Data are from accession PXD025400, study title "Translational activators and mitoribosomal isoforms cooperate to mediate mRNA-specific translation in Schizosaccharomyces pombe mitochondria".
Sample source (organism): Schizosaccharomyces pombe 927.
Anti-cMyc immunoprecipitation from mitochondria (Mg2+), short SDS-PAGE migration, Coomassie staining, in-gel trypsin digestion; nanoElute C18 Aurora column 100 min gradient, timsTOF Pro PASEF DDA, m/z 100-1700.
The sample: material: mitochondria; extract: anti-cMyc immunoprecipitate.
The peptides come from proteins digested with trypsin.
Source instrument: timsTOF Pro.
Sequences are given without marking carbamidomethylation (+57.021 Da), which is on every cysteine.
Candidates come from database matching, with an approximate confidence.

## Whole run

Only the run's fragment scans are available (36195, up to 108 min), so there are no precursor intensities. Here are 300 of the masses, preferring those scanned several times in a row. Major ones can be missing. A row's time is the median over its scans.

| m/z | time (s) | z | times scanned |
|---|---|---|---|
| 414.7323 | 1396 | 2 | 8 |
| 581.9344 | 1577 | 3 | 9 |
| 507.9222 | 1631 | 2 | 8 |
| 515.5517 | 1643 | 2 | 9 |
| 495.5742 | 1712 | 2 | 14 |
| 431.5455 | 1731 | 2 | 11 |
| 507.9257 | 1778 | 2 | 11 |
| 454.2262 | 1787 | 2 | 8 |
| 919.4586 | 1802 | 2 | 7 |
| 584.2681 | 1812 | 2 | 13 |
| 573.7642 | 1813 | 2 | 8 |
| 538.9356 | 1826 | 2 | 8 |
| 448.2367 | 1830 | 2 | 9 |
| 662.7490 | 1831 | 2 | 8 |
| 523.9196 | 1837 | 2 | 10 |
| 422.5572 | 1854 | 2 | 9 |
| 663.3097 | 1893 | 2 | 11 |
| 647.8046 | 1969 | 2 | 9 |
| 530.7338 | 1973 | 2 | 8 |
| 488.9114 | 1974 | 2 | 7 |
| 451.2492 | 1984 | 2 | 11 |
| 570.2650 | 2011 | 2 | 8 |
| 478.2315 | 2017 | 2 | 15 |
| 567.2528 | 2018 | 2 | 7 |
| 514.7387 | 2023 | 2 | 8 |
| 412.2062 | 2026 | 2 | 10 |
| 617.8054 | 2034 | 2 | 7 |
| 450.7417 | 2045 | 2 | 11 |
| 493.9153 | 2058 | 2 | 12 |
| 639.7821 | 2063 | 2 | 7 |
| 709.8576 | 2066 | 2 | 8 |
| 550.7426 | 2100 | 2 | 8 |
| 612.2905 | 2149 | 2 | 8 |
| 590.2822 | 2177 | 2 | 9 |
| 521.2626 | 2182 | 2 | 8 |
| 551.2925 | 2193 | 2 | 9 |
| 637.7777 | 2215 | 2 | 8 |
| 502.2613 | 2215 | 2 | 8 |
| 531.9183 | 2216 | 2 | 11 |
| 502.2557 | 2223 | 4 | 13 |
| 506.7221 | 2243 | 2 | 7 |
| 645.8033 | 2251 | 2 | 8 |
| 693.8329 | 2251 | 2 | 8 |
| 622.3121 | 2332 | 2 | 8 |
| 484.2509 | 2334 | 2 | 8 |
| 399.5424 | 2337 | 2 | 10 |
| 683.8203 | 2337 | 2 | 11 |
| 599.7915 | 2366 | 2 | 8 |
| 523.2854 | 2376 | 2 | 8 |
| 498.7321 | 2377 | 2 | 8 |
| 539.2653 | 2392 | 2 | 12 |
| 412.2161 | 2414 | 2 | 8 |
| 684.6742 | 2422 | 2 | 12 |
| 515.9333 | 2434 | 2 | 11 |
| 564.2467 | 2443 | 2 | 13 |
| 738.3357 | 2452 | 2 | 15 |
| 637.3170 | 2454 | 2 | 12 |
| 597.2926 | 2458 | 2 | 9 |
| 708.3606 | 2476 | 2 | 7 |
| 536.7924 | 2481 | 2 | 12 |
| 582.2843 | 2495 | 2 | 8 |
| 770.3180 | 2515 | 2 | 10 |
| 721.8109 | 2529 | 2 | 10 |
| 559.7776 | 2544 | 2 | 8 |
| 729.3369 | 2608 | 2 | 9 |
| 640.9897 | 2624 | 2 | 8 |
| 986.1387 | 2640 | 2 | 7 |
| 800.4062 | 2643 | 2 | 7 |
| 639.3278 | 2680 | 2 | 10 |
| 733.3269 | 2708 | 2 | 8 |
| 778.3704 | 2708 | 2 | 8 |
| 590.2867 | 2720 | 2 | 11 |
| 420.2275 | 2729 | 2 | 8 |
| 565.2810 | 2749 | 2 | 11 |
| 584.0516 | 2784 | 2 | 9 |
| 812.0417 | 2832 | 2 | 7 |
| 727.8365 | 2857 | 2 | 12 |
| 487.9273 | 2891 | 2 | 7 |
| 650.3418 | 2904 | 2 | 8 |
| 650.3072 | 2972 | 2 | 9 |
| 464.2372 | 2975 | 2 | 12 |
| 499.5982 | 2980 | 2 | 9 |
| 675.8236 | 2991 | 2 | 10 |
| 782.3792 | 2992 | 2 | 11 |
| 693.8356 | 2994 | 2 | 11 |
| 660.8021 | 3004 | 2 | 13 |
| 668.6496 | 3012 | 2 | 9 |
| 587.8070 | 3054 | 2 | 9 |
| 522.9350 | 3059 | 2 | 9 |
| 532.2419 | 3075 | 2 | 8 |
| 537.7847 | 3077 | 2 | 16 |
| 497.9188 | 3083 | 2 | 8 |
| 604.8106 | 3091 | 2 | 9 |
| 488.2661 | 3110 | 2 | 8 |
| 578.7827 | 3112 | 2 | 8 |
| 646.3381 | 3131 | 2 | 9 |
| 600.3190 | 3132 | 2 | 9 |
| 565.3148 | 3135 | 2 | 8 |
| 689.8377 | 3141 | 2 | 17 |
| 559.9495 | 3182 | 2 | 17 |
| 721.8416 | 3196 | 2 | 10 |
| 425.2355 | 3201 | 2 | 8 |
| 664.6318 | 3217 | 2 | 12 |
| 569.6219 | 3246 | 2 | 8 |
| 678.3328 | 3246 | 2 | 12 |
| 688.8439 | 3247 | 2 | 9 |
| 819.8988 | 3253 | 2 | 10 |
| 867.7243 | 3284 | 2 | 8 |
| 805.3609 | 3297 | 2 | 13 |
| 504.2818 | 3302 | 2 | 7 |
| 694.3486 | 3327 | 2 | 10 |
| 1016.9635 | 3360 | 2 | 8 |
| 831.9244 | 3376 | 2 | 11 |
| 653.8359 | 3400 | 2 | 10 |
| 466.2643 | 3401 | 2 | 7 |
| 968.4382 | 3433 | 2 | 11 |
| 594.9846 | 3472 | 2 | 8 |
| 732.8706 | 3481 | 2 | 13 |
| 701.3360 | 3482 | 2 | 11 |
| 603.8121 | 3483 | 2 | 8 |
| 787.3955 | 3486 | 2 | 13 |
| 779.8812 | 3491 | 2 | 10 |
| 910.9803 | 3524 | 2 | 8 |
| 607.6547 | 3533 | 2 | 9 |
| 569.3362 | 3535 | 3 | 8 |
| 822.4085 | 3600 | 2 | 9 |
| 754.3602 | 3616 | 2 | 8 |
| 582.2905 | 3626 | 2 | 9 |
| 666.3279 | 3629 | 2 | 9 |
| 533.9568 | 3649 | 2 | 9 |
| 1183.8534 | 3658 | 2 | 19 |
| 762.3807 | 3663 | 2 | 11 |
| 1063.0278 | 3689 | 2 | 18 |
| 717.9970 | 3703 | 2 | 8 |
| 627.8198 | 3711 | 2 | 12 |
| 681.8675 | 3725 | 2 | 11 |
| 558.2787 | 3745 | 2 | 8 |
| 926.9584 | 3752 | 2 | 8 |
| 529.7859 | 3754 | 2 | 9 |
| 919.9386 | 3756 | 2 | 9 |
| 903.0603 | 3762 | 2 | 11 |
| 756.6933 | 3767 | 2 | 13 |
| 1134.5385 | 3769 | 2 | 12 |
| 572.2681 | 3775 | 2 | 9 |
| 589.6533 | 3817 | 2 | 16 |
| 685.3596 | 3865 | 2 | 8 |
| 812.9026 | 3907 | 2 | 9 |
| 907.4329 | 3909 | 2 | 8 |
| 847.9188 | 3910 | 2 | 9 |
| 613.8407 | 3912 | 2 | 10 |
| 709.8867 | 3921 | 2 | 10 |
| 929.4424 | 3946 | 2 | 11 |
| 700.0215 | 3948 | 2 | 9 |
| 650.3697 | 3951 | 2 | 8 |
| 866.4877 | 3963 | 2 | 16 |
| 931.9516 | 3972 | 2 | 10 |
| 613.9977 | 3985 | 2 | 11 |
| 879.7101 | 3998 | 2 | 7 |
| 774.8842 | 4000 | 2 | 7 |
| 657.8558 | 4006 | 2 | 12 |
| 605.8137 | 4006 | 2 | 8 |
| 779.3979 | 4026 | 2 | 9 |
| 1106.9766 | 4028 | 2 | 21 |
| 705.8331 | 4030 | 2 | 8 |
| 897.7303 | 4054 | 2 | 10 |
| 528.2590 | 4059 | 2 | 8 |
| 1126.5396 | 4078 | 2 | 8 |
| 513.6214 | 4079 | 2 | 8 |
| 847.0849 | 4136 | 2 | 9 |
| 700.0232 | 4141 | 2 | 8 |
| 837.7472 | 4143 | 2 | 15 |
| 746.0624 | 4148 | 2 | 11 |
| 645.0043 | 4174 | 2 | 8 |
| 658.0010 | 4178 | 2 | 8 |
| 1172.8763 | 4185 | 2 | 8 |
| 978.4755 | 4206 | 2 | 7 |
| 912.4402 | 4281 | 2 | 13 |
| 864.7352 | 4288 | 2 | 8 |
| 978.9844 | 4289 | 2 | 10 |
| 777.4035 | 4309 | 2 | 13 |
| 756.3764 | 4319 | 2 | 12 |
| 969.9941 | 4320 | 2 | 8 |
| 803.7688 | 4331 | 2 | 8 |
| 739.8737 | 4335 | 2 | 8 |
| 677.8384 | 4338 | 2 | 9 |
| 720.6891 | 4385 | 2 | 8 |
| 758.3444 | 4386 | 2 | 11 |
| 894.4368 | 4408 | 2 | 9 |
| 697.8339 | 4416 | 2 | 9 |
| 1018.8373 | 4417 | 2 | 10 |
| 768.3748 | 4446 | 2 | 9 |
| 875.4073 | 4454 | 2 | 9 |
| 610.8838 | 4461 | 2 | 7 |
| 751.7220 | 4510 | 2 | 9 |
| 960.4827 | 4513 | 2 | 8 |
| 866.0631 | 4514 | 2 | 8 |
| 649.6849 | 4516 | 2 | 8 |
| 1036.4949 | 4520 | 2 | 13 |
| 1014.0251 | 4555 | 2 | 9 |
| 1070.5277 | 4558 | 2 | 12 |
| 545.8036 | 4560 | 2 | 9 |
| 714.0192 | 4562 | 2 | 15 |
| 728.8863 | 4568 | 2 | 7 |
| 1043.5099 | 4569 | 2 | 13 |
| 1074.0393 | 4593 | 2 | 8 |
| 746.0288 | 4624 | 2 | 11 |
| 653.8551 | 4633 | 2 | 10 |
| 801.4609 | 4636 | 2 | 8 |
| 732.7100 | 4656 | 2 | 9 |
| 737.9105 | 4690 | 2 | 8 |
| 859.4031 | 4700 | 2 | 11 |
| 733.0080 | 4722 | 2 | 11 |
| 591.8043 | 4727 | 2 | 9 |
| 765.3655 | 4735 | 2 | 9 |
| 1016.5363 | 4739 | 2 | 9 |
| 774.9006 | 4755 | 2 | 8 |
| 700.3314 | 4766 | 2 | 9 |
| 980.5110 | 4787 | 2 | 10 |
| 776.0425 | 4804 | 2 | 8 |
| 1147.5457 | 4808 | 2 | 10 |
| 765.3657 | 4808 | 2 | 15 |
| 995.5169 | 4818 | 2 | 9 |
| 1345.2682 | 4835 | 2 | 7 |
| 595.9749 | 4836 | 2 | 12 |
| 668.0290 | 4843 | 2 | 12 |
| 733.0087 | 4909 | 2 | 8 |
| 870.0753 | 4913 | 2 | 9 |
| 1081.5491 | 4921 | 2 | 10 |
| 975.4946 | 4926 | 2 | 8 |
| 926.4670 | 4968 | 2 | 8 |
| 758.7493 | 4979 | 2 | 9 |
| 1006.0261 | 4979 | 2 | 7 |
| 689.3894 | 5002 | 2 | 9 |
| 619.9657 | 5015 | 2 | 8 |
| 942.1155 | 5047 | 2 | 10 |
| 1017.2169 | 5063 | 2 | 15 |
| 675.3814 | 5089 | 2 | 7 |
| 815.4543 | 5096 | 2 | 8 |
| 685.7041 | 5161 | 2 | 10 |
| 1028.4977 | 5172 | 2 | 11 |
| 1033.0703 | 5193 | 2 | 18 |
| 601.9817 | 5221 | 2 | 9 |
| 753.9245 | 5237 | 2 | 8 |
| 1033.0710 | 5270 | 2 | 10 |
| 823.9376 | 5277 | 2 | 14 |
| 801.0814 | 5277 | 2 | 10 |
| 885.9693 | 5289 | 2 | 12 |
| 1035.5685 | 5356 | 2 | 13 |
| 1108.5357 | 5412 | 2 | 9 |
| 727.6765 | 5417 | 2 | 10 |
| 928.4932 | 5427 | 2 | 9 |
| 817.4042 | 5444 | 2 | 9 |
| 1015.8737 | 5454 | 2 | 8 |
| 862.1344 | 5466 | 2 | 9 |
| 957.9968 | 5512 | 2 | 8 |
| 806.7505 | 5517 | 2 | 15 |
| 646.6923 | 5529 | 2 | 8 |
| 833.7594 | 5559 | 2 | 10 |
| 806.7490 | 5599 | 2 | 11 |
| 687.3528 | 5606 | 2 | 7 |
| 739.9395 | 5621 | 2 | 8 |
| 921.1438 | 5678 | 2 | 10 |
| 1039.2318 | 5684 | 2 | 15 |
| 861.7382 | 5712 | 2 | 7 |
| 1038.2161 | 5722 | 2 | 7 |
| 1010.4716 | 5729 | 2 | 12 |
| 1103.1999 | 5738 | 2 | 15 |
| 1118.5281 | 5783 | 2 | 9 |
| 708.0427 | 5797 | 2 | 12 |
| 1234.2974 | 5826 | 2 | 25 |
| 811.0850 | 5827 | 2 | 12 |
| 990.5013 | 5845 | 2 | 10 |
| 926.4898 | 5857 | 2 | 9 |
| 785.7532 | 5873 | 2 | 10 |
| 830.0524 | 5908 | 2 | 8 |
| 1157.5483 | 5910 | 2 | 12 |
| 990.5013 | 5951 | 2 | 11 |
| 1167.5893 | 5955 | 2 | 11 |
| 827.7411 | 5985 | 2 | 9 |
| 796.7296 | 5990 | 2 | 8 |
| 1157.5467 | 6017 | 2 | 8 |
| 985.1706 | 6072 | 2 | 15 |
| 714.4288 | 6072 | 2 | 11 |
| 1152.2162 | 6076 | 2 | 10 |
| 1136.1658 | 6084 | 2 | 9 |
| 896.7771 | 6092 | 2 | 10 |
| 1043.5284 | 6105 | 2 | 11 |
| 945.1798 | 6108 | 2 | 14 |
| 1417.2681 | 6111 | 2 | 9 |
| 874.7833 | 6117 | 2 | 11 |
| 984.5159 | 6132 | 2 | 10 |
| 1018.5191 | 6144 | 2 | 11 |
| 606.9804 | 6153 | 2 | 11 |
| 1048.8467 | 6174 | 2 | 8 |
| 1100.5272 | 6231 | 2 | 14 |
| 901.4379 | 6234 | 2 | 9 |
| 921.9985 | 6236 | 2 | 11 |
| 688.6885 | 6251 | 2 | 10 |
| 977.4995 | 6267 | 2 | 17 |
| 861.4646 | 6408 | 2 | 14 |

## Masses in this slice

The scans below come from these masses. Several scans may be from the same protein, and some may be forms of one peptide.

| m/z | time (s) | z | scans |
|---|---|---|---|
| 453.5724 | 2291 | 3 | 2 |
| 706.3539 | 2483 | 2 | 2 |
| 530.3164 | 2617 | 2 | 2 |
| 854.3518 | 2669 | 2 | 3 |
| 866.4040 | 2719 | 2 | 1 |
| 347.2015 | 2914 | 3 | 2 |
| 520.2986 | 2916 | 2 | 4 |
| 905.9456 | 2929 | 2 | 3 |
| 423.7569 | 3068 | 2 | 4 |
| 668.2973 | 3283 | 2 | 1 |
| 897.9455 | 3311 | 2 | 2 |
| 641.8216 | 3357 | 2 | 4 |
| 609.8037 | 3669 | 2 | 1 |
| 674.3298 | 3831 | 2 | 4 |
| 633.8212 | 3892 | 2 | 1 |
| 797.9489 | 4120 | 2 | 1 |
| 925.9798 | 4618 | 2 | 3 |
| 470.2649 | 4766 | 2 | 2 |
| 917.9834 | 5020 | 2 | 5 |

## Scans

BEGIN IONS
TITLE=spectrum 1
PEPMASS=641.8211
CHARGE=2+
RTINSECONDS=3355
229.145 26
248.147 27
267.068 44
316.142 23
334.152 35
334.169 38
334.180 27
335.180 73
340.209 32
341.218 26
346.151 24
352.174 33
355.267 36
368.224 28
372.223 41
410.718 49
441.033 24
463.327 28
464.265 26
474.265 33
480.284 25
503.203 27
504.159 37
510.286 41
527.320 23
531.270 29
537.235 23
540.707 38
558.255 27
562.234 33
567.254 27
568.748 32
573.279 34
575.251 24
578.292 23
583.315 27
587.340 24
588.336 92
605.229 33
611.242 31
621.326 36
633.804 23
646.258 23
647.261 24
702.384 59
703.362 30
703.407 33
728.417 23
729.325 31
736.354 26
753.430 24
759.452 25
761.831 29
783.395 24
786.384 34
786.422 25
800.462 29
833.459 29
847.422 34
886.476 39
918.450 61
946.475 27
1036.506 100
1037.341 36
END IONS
Peak assignments: 588.336 y5 | 703.362 y6 +D | 1036.506 y9 +SVM(ox) | 334.180 b3 +FVS
Call: FVSVM(ox)DAQLEK, probability 90%

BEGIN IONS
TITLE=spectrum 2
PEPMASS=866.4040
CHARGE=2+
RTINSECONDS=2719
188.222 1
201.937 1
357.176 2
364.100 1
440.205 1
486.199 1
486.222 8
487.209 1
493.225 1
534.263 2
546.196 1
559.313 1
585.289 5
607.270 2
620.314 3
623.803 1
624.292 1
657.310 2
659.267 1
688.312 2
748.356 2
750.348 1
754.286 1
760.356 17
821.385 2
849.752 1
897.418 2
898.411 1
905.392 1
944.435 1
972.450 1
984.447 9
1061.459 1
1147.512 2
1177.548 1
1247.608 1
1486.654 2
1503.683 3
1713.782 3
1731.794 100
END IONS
Peak assignments: 534.263 y6 | 760.356 y8 +PE | 897.418 y9 +H | 984.447 y10 +S | 1147.512 y11 +Y | 623.803 y12++ +V | 688.312 y13++ +E | 1503.683 y14 +Q | 357.176 b3 +DLQ | 486.222 b4 +E | 585.289 b5 +V | 748.356 b6 +Y | 972.450 b8 +SH | 440.205 y9-H2O++ | 1486.654 y14-NH3 | 1731.794 parent
Call: DLQEVYSHPEGSAGSR, probability 99%

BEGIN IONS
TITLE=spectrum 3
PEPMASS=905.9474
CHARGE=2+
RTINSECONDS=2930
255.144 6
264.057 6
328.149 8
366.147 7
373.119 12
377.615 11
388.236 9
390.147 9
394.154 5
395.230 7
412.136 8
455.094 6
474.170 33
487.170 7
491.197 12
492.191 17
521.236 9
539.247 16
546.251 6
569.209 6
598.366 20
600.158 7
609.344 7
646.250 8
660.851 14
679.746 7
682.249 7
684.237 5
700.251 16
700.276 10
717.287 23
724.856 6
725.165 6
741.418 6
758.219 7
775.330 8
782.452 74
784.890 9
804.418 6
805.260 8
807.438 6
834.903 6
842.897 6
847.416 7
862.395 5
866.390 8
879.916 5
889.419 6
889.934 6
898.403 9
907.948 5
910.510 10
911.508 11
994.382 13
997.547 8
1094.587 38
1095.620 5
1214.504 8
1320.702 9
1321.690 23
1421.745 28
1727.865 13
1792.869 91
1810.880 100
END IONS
Peak assignments: 388.236 y3 +VNR | 598.366 y5 +PL | 782.452 y7 +PS | 910.510 y8 +Q | 997.547 y9 +S | 1094.587 y10 +P | 1320.702 y12 +PE | 660.851 y12++ | 1421.745 y13 +T | 784.890 y14++ +M(ox) | 390.147 b3 +QNM(ox) | 491.197 b4 +T | 717.287 b6 +PE | 373.119 b3-NH3 | 474.170 b4-NH3 | 700.251 b6-NH3 | 1810.880 parent | 328.149 internal TPE | 395.230 internal PSPL | 539.247 internal PEPSQ | 911.508 y8 13C
Call: QNM(ox)TPEPSQPSPLVNR, probability 99%

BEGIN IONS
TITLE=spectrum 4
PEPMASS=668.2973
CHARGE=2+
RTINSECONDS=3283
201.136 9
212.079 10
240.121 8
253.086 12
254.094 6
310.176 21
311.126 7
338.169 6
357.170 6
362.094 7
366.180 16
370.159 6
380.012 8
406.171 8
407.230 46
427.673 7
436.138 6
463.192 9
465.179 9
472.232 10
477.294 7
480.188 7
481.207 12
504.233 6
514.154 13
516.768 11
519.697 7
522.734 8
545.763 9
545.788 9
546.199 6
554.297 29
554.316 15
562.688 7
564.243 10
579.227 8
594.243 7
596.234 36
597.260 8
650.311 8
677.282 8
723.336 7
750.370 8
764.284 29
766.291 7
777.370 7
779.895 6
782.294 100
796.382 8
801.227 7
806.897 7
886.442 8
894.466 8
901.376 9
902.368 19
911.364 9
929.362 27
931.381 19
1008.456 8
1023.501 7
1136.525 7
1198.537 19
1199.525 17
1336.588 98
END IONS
Peak assignments: 310.176 y2 +YK | 407.230 y3 +P | 554.297 y4 +F | 1198.537 y10 | 366.180 b3 +HDI | 481.207 b4 +D | 596.234 b5 +D | 782.294 b7 +AD | 929.362 b8 +F | 465.179 b8++ | 723.336 y6-NH3 | 463.192 b4-H2O | 764.284 b7-H2O | 911.364 b8-H2O | 901.376 a8
Call: HDIDDADFPYK, probability 99%

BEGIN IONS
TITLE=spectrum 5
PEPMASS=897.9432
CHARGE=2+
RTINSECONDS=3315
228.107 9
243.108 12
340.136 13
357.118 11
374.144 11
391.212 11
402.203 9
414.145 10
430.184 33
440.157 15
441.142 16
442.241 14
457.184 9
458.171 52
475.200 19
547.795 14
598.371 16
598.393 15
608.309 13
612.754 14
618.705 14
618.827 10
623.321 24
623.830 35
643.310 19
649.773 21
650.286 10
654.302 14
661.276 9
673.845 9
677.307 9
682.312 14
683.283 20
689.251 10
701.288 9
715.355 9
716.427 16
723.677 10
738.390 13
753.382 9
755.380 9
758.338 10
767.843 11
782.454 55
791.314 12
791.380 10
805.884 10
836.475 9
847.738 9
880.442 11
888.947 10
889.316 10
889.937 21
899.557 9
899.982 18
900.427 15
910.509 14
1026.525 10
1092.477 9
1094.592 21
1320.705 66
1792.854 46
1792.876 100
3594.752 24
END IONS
Relative to scan 3, this peptide measures about 16.01 Da lighter. The peaks in common include scan 3's y5, y7, y8, y10 and y12. Moved by the same mass: that scan's b3 to 374.144, b4 to 475.200, b6 to 701.288.
Peak assignments: 598.371 y5 | 782.454 y7 +PS | 910.509 y8 +Q | 1094.592 y10 +PS | 547.795 y10++ | 1320.705 y12 +PE | 243.108 b2 +QN | 374.144 b3 +M | 475.200 b4 +T | 701.288 b6 +PE | 357.118 b3-NH3 | 457.184 b4-H2O | 458.171 b4-NH3 | 683.283 b6-H2O | 1092.477 b10-H2O | 888.947 parent-H2O++
Call: QNMTPEPSQPSPLVNR, probability 90%

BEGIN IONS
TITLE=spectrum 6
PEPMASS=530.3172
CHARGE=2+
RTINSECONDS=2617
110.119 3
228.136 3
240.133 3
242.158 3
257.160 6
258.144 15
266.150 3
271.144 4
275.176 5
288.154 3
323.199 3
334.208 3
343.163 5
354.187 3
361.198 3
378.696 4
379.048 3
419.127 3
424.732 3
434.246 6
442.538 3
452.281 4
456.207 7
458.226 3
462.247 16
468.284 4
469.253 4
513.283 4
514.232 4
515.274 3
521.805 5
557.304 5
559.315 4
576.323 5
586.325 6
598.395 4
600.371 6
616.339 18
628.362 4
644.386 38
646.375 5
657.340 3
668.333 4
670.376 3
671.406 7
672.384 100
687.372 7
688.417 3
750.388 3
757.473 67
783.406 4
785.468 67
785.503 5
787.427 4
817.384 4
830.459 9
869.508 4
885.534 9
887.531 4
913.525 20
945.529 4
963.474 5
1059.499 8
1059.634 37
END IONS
Peak assignments: 275.176 y2 +QK | 598.395 y5 +PLI | 361.198 b3 +GRF | 462.247 b4 +T | 672.384 b6 +PL | 785.468 b7 +I | 913.525 b8 +Q | 257.160 y2-H2O | 258.144 y2-NH3 | 271.144 b5-H2O++ | 644.386 a6 | 757.473 a7 | 885.534 a8 | 521.805 parent-NH3++ | 1059.634 parent
Call: GRFTPLIQK, probability 99%

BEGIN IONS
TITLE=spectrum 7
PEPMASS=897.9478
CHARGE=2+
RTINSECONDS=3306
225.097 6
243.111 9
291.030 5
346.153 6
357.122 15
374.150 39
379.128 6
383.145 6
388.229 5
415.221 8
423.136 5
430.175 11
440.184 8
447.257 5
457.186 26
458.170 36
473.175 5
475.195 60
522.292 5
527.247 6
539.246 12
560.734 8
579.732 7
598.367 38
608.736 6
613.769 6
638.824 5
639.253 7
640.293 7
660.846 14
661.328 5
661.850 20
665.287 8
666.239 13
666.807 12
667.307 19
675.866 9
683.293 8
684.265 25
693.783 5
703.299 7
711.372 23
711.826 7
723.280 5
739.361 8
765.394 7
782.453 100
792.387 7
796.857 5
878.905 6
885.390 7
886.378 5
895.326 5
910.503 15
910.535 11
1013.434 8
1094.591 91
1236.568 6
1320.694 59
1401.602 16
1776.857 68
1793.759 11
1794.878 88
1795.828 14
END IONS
Same precursor as scan 5 and at about the same time. Recurring here: that scan's b2, b3, b4, y5, y7, y8, y10 and y12.
Peak assignments: 388.229 y3 +VNR | 598.367 y5 +PL | 782.453 y7 +PS | 910.503 y8 +Q | 1094.591 y10 +PS | 1320.694 y12 +PE | 660.846 y12++ | 711.372 y13++ +T | 243.111 b2 +QN | 374.150 b3 +M | 475.195 b4 +T | 885.390 b8 | 1013.434 b9 +Q | 225.097 b2-H2O | 357.122 b3-NH3 | 457.186 b4-H2O | 458.170 b4-NH3 | 683.293 b6-H2O | 684.265 b6-NH3 | 346.153 a3 | 1794.878 parent | 539.246 internal PEPSQ
Call: QNMTPEPSQPSPLVNR, probability 99%

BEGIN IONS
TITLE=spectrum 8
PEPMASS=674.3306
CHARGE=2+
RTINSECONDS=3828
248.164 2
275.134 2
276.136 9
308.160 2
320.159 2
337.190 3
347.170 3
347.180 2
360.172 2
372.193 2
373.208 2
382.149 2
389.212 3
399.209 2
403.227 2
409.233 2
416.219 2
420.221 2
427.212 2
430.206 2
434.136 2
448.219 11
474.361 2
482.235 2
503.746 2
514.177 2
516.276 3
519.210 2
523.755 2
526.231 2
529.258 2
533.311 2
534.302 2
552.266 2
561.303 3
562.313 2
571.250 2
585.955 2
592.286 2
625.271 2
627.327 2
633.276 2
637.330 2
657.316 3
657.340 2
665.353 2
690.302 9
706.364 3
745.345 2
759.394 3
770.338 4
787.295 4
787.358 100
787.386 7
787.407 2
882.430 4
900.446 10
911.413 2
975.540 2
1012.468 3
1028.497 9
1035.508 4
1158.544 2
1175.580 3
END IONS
Peak assignments: 403.227 y3 +EVR | 633.276 y5 +DD | 690.302 y6 +G | 787.358 y7 +P | 900.446 y8 +I | 1028.497 y9 +Q | 1175.580 y10 +F | 320.159 b3 +TAF | 448.219 b4 +Q | 561.303 b5 +I | 770.338 y7-NH3 | 882.430 y8-H2O | 1158.544 y10-NH3 | 430.206 b4-H2O | 420.221 a4 | 276.136 internal FQ | 347.170 internal AFQ | 514.177 internal PGDDE
Call: TAFQIPGDDEVR, probability 99%

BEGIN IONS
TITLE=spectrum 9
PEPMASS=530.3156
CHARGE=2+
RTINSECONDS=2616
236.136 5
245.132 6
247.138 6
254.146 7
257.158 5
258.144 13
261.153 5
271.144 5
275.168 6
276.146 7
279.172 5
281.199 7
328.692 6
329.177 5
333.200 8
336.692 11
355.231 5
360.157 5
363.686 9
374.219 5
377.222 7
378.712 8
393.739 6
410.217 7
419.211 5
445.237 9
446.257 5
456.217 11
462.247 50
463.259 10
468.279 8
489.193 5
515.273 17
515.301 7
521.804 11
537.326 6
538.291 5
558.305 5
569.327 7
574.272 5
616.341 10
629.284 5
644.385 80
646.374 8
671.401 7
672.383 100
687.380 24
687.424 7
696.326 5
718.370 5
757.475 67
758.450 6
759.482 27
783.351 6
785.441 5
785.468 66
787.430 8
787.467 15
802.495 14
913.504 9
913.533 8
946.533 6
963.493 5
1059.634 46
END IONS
Same precursor as scan 6 and at about the same time. The peaks in common include that scan's b4, b6, b7, b8 and y2.
Peak assignments: 275.168 y2 +QK | 462.247 b4 | 672.383 b6 +PL | 336.692 b6++ | 785.468 b7 +I | 913.533 b8 +Q | 258.144 y2-NH3 | 271.144 b5-H2O++ | 333.200 a3 | 644.385 a6 | 757.475 a7 | 521.804 parent-NH3++ | 1059.634 parent | 355.231 internal LIQ
Call: GRFTPLIQK, probability 90%

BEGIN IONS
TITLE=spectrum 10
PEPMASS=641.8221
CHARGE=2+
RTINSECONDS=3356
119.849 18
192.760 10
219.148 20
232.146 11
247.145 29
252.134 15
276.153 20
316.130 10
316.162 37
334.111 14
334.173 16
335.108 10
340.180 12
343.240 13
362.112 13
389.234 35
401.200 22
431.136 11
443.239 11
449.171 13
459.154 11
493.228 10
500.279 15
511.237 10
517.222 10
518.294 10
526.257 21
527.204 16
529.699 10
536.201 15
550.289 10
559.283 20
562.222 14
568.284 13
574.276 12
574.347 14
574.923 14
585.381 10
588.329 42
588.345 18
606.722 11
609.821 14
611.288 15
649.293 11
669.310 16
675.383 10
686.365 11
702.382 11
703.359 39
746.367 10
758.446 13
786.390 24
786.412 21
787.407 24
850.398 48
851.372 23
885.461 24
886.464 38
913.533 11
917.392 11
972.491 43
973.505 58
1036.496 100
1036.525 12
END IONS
The same precursor as scan 1 and at about the same time. Shared peaks include scan 1's b3, y5, y6 and y9.
Peak assignments: 276.153 y2 +EK | 389.234 y3 +L | 588.329 y5 +AQ | 703.359 y6 +D | 850.398 y7 +M(ox) | 1036.496 y9 +SV | 568.284 y10++ +V | 247.145 b2 +FV | 334.173 b3 +S | 500.279 y4-NH3 | 786.390 y7-CH4SO | 885.461 y8-CH4SO | 972.491 y9-CH4SO | 559.283 y10-H2O++ | 316.162 b3-H2O | 219.148 a2 | 609.821 parent-CH4SO++ | 449.171 internal SVM(ox)D
Call: FVSVM(ox)DAQLEK, probability 99%

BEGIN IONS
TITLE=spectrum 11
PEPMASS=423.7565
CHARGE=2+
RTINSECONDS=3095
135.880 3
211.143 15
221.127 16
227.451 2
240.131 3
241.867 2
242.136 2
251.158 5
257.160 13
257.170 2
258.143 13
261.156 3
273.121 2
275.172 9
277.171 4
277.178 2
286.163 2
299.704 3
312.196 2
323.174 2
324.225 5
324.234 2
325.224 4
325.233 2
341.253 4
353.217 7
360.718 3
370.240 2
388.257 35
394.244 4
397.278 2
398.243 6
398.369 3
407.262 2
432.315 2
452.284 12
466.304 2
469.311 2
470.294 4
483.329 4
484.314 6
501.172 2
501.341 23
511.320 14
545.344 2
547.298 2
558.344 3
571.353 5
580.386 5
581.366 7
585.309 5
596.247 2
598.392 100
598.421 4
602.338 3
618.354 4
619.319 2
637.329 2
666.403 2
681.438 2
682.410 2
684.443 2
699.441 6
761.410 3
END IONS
Peak assignments: 275.172 y2 +QK | 388.257 y3 +I | 501.341 y4 +L | 598.392 y5 +P | 299.704 y5++ | 699.441 y6 +T | 257.160 y2-H2O | 258.143 y2-NH3 | 483.329 y4-H2O | 484.314 y4-NH3 | 581.366 y5-NH3 | 682.410 y6-NH3 | 221.127 a2 | 211.143 internal PL
Call: FTPLIQK, probability 99%

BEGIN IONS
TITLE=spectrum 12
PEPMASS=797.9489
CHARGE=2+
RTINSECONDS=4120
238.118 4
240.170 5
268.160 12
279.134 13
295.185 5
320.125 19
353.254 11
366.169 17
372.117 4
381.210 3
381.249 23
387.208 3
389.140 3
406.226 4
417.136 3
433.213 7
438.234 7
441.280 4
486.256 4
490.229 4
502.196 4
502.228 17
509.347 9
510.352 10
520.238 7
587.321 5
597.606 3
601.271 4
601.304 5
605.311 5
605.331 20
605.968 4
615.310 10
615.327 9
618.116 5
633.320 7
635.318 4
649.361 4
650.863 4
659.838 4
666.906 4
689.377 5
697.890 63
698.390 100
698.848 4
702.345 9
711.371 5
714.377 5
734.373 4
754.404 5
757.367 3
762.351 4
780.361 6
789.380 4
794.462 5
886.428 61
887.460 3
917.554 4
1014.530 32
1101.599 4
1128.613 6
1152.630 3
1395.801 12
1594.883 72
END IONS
Peak assignments: 381.210 y3 +SFK | 438.234 y4 +G | 601.304 y5 +Y | 702.345 y6 +T | 789.380 y7 +S | 886.428 y8 +P | 1014.530 y9 +K | 649.361 y12++ +GLL | 697.890 y13++ +P | 689.377 y13-NH3++ | 1594.883 parent | 381.249 internal IPGL | 509.347 internal PGLLK | 698.390 y13++ 13C
Call: SIPGLLKPSTYGSFK, probability 99%

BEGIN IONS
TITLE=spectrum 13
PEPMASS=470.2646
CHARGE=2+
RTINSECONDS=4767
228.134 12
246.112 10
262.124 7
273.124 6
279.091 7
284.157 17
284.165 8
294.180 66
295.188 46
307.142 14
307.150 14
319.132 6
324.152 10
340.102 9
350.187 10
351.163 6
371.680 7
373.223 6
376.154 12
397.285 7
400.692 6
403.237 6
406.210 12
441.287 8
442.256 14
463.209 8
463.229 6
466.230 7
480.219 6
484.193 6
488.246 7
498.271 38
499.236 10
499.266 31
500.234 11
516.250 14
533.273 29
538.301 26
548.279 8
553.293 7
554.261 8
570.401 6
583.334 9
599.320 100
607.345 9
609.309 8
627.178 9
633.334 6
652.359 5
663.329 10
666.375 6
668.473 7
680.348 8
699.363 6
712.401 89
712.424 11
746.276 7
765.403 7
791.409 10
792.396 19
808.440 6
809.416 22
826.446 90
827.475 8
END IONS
Peak assignments: 294.180 y2 +FK | 498.271 y4 +GF | 599.320 y5 +T | 712.401 y6 +L | 826.446 y7 +N | 228.134 b2 +LN | 808.440 y7-H2O | 809.416 y7-NH3
Call: LNLTGFFK, probability 99%

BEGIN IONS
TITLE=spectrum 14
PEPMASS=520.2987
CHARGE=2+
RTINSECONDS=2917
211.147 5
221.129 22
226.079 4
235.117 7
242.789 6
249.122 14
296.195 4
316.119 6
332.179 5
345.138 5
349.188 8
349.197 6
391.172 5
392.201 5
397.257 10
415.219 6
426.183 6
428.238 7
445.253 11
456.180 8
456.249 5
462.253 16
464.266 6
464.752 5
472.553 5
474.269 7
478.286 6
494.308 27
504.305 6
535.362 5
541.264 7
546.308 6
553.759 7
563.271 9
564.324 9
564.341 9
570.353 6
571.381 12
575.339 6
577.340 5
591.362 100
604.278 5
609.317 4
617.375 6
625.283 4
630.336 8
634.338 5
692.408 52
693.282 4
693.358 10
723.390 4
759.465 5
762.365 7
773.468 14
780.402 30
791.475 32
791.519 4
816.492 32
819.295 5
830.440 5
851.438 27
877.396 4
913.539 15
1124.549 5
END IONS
Peak assignments: 397.257 y3 +HIK | 494.308 y4 +P | 591.362 y5 +P | 692.408 y6 +T | 791.475 y7 +V | 249.122 b2 +TF | 780.402 b7 | 773.468 y7-H2O | 221.129 a2 | 235.117 internal PH | 445.253 internal PPHI
Call: TFVTPPHIK, probability 99%

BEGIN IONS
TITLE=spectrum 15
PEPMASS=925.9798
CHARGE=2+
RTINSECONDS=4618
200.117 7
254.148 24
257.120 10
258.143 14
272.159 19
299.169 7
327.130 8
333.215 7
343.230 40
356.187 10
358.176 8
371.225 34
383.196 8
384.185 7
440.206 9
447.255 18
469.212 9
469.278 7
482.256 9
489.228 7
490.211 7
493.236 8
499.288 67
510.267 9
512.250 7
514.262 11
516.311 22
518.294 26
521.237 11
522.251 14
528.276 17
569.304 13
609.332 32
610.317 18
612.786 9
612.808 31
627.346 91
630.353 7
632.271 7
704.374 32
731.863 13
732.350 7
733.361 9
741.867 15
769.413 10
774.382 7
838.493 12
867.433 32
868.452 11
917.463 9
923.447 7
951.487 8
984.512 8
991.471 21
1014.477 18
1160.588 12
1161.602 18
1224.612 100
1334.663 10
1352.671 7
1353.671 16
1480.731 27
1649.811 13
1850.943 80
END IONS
Peak assignments: 333.215 y3 +VSK | 447.255 y4 +N | 518.294 y5 +A | 704.374 y6 +W | 867.433 y7 +Y | 1014.477 y8 +M(ox) | 1224.612 y10 +PI | 612.808 y10++ | 1352.671 y11 +Q | 1480.731 y12 +Q | 272.159 b3 +LSA | 371.225 b4 +V | 499.288 b5 +Q | 627.346 b6 +Q | 984.512 b9 +PIM(ox) | 1334.663 y11-H2O | 731.863 y12-H2O++ | 732.350 y12-NH3++ | 254.148 b3-H2O | 482.256 b5-NH3 | 609.332 b6-H2O | 610.317 b6-NH3 | 917.463 parent-NH3++ | 1850.943 parent | 299.169 internal AVQ
Call: LSAVQQPIM(ox)YWANVSK, probability 99%

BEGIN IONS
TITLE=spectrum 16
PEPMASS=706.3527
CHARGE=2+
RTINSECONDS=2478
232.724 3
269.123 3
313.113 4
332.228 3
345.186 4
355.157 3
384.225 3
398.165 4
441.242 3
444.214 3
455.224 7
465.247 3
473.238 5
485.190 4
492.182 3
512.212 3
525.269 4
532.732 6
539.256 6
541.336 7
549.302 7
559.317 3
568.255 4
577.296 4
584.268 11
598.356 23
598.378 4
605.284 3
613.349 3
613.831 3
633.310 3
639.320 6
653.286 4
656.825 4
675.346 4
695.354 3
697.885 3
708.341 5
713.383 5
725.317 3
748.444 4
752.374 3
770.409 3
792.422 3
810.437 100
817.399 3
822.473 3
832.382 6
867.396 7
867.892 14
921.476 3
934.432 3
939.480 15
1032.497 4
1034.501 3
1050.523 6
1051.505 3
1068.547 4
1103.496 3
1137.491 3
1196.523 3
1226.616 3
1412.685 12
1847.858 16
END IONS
Peak assignments: 541.336 y5 | 598.356 y6 +G | 713.383 y7 +D | 810.437 y8 +P | 939.480 y9 +E | 656.825 y13++ | 473.238 b5 | 792.422 y8-H2O | 921.476 y9-H2O | 1050.523 y10-NH3 | 525.269 y10-H2O++ | 455.224 b5-H2O | 584.268 b6-H2O | 577.296 internal PDGPPI
Call: VSASQEPDGPPISK, probability 90%

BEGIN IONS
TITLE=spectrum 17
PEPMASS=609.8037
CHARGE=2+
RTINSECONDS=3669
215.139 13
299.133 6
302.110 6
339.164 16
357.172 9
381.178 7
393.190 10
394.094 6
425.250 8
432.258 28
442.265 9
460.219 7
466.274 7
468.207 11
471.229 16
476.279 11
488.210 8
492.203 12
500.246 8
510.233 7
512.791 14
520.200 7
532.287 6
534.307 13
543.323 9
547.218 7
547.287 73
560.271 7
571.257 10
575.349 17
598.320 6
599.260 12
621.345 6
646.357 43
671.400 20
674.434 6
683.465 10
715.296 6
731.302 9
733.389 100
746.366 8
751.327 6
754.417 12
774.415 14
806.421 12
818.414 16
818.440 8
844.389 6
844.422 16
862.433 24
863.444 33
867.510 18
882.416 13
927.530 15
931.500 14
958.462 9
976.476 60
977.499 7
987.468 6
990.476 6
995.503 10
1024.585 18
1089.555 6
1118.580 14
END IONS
Peak assignments: 432.258 y3 +WVK | 547.287 y4 +D | 646.357 y5 +V | 733.389 y6 +S | 862.433 y7 +E | 976.476 y8 +N | 1089.555 y9 +L | 357.172 b3 +ELN | 844.422 y7-H2O | 958.462 y8-H2O | 339.164 b3-H2O | 468.207 b4-H2O | 215.139 a2 | 488.210 internal SVDW
Call: ELNESVDWVK, probability 99%

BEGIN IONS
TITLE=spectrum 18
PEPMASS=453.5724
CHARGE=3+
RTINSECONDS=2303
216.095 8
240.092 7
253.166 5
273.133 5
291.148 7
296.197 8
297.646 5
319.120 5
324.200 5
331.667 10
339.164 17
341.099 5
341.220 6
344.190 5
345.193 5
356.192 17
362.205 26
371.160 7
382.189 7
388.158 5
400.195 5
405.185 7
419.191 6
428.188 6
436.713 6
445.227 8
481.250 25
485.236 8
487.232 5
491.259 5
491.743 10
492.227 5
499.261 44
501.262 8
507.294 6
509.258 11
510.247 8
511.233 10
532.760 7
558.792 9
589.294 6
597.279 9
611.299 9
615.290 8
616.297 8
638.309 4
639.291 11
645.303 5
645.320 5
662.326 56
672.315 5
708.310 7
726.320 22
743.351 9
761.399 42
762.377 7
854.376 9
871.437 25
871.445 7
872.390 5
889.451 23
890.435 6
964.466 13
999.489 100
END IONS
Peak assignments: 362.205 y3 +SQK | 499.261 y4 +H | 662.326 y5 +Y | 331.667 y5++ | 761.399 y6 +V | 889.451 y7 +Q | 445.227 y7++ | 509.258 y8++ +Q | 558.792 y9++ +V | 344.190 y3-H2O | 481.250 y4-H2O | 645.303 y5-NH3 | 871.445 y7-H2O | 436.713 y7-NH3++ | 999.489 y8-H2O | 341.220 internal LVQ | 356.192 internal VQQ | 388.158 internal YHS | 400.195 internal VYH | 487.232 internal VYHS
Call: ELVQQVYHSQK, probability 99%

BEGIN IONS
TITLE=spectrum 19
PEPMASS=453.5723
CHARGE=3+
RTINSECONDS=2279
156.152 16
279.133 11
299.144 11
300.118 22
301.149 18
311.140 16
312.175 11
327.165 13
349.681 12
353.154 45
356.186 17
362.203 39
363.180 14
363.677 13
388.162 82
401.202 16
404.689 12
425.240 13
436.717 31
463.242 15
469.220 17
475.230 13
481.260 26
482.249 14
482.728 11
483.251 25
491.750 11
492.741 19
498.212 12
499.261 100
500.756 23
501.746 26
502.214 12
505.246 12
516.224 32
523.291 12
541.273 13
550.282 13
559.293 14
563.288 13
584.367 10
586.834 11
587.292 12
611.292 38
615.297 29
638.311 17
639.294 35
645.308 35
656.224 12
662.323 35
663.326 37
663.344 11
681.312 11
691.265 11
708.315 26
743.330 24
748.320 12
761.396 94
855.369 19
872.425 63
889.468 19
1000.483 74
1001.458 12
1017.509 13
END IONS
Same precursor as scan 18 and at about the same time. Shared peaks include that scan's y3, y4, y5 and y6.
Peak assignments: 362.203 y3 +SQK | 499.261 y4 +H | 662.323 y5 +Y | 761.396 y6 +V | 1017.509 y8 +QQ | 872.425 y7-NH3 | 436.717 y7-NH3++ | 1000.483 y8-NH3 | 550.282 y9-NH3++ | 353.154 internal HSQ | 388.162 internal YHS
Call: ELVQQVYHSQK, probability 99%

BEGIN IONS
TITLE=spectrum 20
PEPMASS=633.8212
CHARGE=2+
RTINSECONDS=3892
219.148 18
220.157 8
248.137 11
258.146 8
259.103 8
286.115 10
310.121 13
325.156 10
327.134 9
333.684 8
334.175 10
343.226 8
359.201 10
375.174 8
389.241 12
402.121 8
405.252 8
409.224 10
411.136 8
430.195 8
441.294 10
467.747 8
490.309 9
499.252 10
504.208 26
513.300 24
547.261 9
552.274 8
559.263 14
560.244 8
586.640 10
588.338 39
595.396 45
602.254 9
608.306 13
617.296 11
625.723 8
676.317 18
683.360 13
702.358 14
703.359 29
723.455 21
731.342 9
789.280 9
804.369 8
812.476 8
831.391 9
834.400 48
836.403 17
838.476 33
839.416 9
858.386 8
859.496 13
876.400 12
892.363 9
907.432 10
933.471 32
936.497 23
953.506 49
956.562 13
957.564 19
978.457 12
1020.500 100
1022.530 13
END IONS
Relative to scan 1, the neutral mass is about 16.00 Da lighter. Shared peaks include scan 1's b3, y5 and y6. Moved by the same mass: scan 1's y9 to 1020.500.
Peak assignments: 389.241 y3 +LEK | 588.338 y5 +AQ | 703.359 y6 +D | 834.400 y7 +M | 933.471 y8 +V | 1020.500 y9 +S | 334.175 b3 +FVS | 258.146 y2-H2O | 219.148 a2
Call: FVSVMDAQLEK, probability 99%

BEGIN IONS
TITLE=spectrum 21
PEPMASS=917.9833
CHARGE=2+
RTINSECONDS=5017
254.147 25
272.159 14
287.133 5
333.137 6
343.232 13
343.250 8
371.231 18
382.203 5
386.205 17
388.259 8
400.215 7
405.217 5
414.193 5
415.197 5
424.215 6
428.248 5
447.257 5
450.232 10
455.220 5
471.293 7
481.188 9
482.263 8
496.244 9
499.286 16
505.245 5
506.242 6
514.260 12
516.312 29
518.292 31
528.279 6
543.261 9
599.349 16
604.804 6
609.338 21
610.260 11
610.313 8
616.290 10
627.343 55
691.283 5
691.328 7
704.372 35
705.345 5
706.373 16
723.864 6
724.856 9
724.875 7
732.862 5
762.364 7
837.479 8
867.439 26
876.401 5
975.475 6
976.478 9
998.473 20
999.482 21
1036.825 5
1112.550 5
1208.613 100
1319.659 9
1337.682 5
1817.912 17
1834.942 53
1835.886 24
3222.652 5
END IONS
Relative to scan 15, this peptide measures about 15.99 Da lighter. The peaks in common include that scan's b3, b4, b5, b6, y4, y5, y6 and y7. Shifted by that mass, divided by the ion's charge: that scan's y8 to 998.473, y10 to 1208.613, y10++ to 604.804.
Peak assignments: 447.257 y4 | 518.292 y5 +A | 704.372 y6 +W | 867.439 y7 +Y | 998.473 y8 +M | 1208.613 y10 +PI | 604.804 y10++ | 732.862 y12++ +QQ | 272.159 b3 +LSA | 371.231 b4 +V | 499.286 b5 +Q | 627.343 b6 +Q | 837.479 b8 +PI | 1319.659 y11-NH3 | 723.864 y12-H2O++ | 254.147 b3-H2O | 482.263 b5-NH3 | 609.338 b6-H2O | 610.313 b6-NH3 | 343.232 a4 | 471.293 a5 | 599.349 a6 | 1834.942 parent | 386.205 internal SAVQ | 481.188 internal MYW | 505.245 internal PIMY | 691.328 internal PIMYW | 762.364 internal PIMYWA | 999.482 y8 13C
Call: LSAVQQPIMYWANVSK, probability 99%

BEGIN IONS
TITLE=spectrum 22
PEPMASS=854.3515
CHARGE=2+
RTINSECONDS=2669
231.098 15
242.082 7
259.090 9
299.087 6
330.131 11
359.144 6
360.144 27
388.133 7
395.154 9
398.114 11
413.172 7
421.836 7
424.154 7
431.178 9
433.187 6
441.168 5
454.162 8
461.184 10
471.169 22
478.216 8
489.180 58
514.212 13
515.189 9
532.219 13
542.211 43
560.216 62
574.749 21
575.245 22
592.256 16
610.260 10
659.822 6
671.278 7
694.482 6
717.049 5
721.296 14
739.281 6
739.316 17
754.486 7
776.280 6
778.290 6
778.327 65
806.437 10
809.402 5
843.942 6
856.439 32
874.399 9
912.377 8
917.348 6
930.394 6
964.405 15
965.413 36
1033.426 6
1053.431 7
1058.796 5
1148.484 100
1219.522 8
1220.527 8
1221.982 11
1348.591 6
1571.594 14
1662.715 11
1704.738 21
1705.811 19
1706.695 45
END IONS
Peak assignments: 478.216 y4 | 592.256 y5 +N | 721.296 y6 +E | 778.327 y7 +G | 964.405 y8 +W | 1148.484 y10 +PS | 574.749 y10++ | 1219.522 y11 +A | 610.260 y11++ | 1348.591 y12 +E | 739.316 y13++ +E | 231.098 b2 +TE | 360.144 b3 +E | 489.180 b4 +E | 560.216 b5 +A | 930.394 b8 +PSW | 461.184 y4-NH3 | 1033.426 y9-H2O | 471.169 b4-H2O | 542.211 b5-H2O | 912.377 b8-H2O | 330.131 internal EEA | 388.133 internal EEE | 671.278 internal PSWGEN | 575.245 y10++ 13C | 1220.527 y11 13C
Call: TEEEAPSWGENDESK, probability 99%

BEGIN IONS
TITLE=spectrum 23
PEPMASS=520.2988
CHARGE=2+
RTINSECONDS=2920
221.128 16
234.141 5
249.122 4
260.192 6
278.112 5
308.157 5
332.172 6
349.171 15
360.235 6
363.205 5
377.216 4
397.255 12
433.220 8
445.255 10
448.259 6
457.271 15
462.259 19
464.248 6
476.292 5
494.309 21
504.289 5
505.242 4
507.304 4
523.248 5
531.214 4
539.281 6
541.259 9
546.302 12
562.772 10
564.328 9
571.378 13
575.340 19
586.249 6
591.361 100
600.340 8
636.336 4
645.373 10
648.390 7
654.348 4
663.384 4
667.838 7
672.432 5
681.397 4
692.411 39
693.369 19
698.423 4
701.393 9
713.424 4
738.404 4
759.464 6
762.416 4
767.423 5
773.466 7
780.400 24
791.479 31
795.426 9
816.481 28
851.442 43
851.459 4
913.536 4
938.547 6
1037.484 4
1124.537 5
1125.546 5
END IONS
Same precursor as scan 14 and at about the same time. Recurring here: that scan's b2, b7, y3, y4, y5, y6 and y7.
Peak assignments: 260.192 y2 +IK | 397.255 y3 +H | 494.309 y4 +P | 591.361 y5 +P | 692.411 y6 +T | 791.479 y7 +V | 938.547 y8 +F | 249.122 b2 +TF | 546.302 b5 +VTP | 780.400 b7 +PH | 773.466 y7-H2O | 221.128 a2 | 332.172 internal PPH | 433.220 internal TPPH | 445.255 internal PPHI
Call: TFVTPPHIK, probability 99%

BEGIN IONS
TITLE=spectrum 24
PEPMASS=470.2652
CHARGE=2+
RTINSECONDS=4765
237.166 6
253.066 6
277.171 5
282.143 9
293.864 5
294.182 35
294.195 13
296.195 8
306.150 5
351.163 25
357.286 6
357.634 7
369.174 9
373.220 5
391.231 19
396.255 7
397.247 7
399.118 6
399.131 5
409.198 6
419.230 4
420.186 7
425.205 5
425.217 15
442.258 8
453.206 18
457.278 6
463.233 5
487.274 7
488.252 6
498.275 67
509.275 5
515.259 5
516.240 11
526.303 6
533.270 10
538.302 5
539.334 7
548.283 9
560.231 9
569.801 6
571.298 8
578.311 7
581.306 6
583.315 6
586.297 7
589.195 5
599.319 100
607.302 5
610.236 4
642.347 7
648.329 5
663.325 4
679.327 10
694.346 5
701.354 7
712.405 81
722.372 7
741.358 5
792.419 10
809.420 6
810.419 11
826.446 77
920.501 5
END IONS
The same precursor as scan 13 and at about the same time. The peaks in common include that scan's y2, y4, y5, y6 and y7.
Peak assignments: 294.182 y2 +FK | 498.275 y4 +GF | 599.319 y5 +T | 712.405 y6 +L | 826.446 y7 +N | 581.306 y5-H2O | 809.420 y7-NH3 | 419.230 internal LTGF
Call: LNLTGFFK, probability 99%

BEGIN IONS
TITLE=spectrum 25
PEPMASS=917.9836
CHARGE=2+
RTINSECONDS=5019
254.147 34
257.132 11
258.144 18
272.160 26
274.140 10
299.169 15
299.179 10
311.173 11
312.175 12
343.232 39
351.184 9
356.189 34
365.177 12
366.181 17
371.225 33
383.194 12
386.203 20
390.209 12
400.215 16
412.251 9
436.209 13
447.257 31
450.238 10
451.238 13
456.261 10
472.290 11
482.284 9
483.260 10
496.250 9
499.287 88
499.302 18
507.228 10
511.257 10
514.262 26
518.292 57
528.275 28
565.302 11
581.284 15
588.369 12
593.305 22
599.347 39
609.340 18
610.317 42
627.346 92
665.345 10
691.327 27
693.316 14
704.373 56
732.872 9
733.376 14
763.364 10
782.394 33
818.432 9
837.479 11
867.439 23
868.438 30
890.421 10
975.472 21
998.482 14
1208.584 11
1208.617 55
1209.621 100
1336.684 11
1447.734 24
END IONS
Same precursor as scan 21 and at about the same time. Recurring here: that scan's b8, y4, y5, y6, y7, y8, y10 and y12++.
Peak assignments: 447.257 y4 | 518.292 y5 +A | 704.373 y6 +W | 867.439 y7 +Y | 998.482 y8 +M | 1208.617 y10 +PI | 1336.684 y11 +Q | 732.872 y12++ +Q | 782.394 y13++ +V | 272.160 b3 +LSA | 371.225 b4 +V | 499.287 b5 +Q | 627.346 b6 +Q | 837.479 b8 +PI | 254.147 b3-H2O | 609.340 b6-H2O | 610.317 b6-NH3 | 343.232 a4 | 599.347 a6 | 258.144 internal SAV | 299.169 internal AVQ | 386.203 internal SAVQ | 691.327 internal PIMYW | 733.376 y12++ 13C
Call: LSAVQQPIMYWANVSK, probability 99%

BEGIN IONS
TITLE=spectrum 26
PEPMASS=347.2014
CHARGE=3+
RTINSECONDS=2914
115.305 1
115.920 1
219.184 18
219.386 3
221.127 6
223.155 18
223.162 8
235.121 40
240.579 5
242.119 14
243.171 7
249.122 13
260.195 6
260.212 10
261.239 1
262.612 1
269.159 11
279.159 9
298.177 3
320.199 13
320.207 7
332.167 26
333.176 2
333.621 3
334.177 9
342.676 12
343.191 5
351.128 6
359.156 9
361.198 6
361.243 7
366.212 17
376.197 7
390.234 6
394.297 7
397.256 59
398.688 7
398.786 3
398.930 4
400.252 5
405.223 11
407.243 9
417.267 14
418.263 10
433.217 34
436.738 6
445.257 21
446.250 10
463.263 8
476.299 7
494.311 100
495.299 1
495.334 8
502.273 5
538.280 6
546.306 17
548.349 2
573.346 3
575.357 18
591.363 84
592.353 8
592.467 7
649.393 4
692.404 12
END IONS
The same neutral mass as scan 14, at another charge and at about the same time. Recurring here: scan 14's b2, y3, y4, y5 and y6.
Peak assignments: 260.195 y2 +IK | 397.256 y3 +H | 494.311 y4 +P | 591.363 y5 +P | 692.404 y6 +T | 249.122 b2 +TF | 243.171 y2-NH3 | 476.299 y4-H2O | 221.127 a2 | 320.199 a3 | 298.177 internal VTP | 433.217 internal TPPH | 445.257 internal PPHI
Call: TFVTPPHIK, probability 99%

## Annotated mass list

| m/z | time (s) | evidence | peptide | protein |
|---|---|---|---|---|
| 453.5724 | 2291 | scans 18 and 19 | ELVQQVYHSQK | atp20 |
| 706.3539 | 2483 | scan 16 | VSASQEPDGPPISK | vtc2 |
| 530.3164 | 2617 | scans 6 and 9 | GRFTPLIQK | atp20 |
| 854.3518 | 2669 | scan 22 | TEEEAPSWGENDESK | vtc2 |
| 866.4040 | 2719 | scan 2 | DLQEVYSHPEGSAGSR | vtc2 |
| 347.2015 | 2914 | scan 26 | TFVTPPHIK | vtc2 |
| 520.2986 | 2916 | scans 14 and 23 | TFVTPPHIK | vtc2 |
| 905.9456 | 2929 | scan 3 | QNM(ox)TPEPSQPSPLVNR | vtc2 |
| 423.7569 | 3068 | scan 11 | FTPLIQK | atp20 |
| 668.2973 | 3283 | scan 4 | HDIDDADFPYK | vtc2 |
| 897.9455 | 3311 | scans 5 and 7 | QNMTPEPSQPSPLVNR | vtc2 |
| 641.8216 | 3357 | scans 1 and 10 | FVSVM(ox)DAQLEK | vtc2 |
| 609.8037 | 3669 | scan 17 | ELNESVDWVK | vtc2 |
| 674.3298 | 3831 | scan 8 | TAFQIPGDDEVR | vtc2 |
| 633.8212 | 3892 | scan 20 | FVSVMDAQLEK | vtc2 |
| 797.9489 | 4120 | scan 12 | SIPGLLKPSTYGSFK | vtc2 |
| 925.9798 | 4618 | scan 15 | LSAVQQPIM(ox)YWANVSK | atp20 |
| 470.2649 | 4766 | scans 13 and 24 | LNLTGFFK | vtc2 |
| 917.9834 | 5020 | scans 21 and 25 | LSAVQQPIMYWANVSK | atp20 |

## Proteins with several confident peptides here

- Scans 1, 2, 3, 4, 5, 7, 8, 10, 12, 13, 14, 16, 17, 20, 22, 23, 24 and 26: 11 peptides of Vacuolar transporter chaperone complex subunit 2 (vtc2, O13718). These scans cover residues 31-56, 67-76, 79-92, 118-125, 368-379, 409-419, 497-512, 526-541, 573-587 and 592-600 of its 734 residues.
- Scans 6, 9, 11, 15, 18, 19, 21 and 25: 4 peptides of ATP synthase subunit g, mitochondrial (atp20, Q09774). These scans cover residues 32-67 of its 118 residues.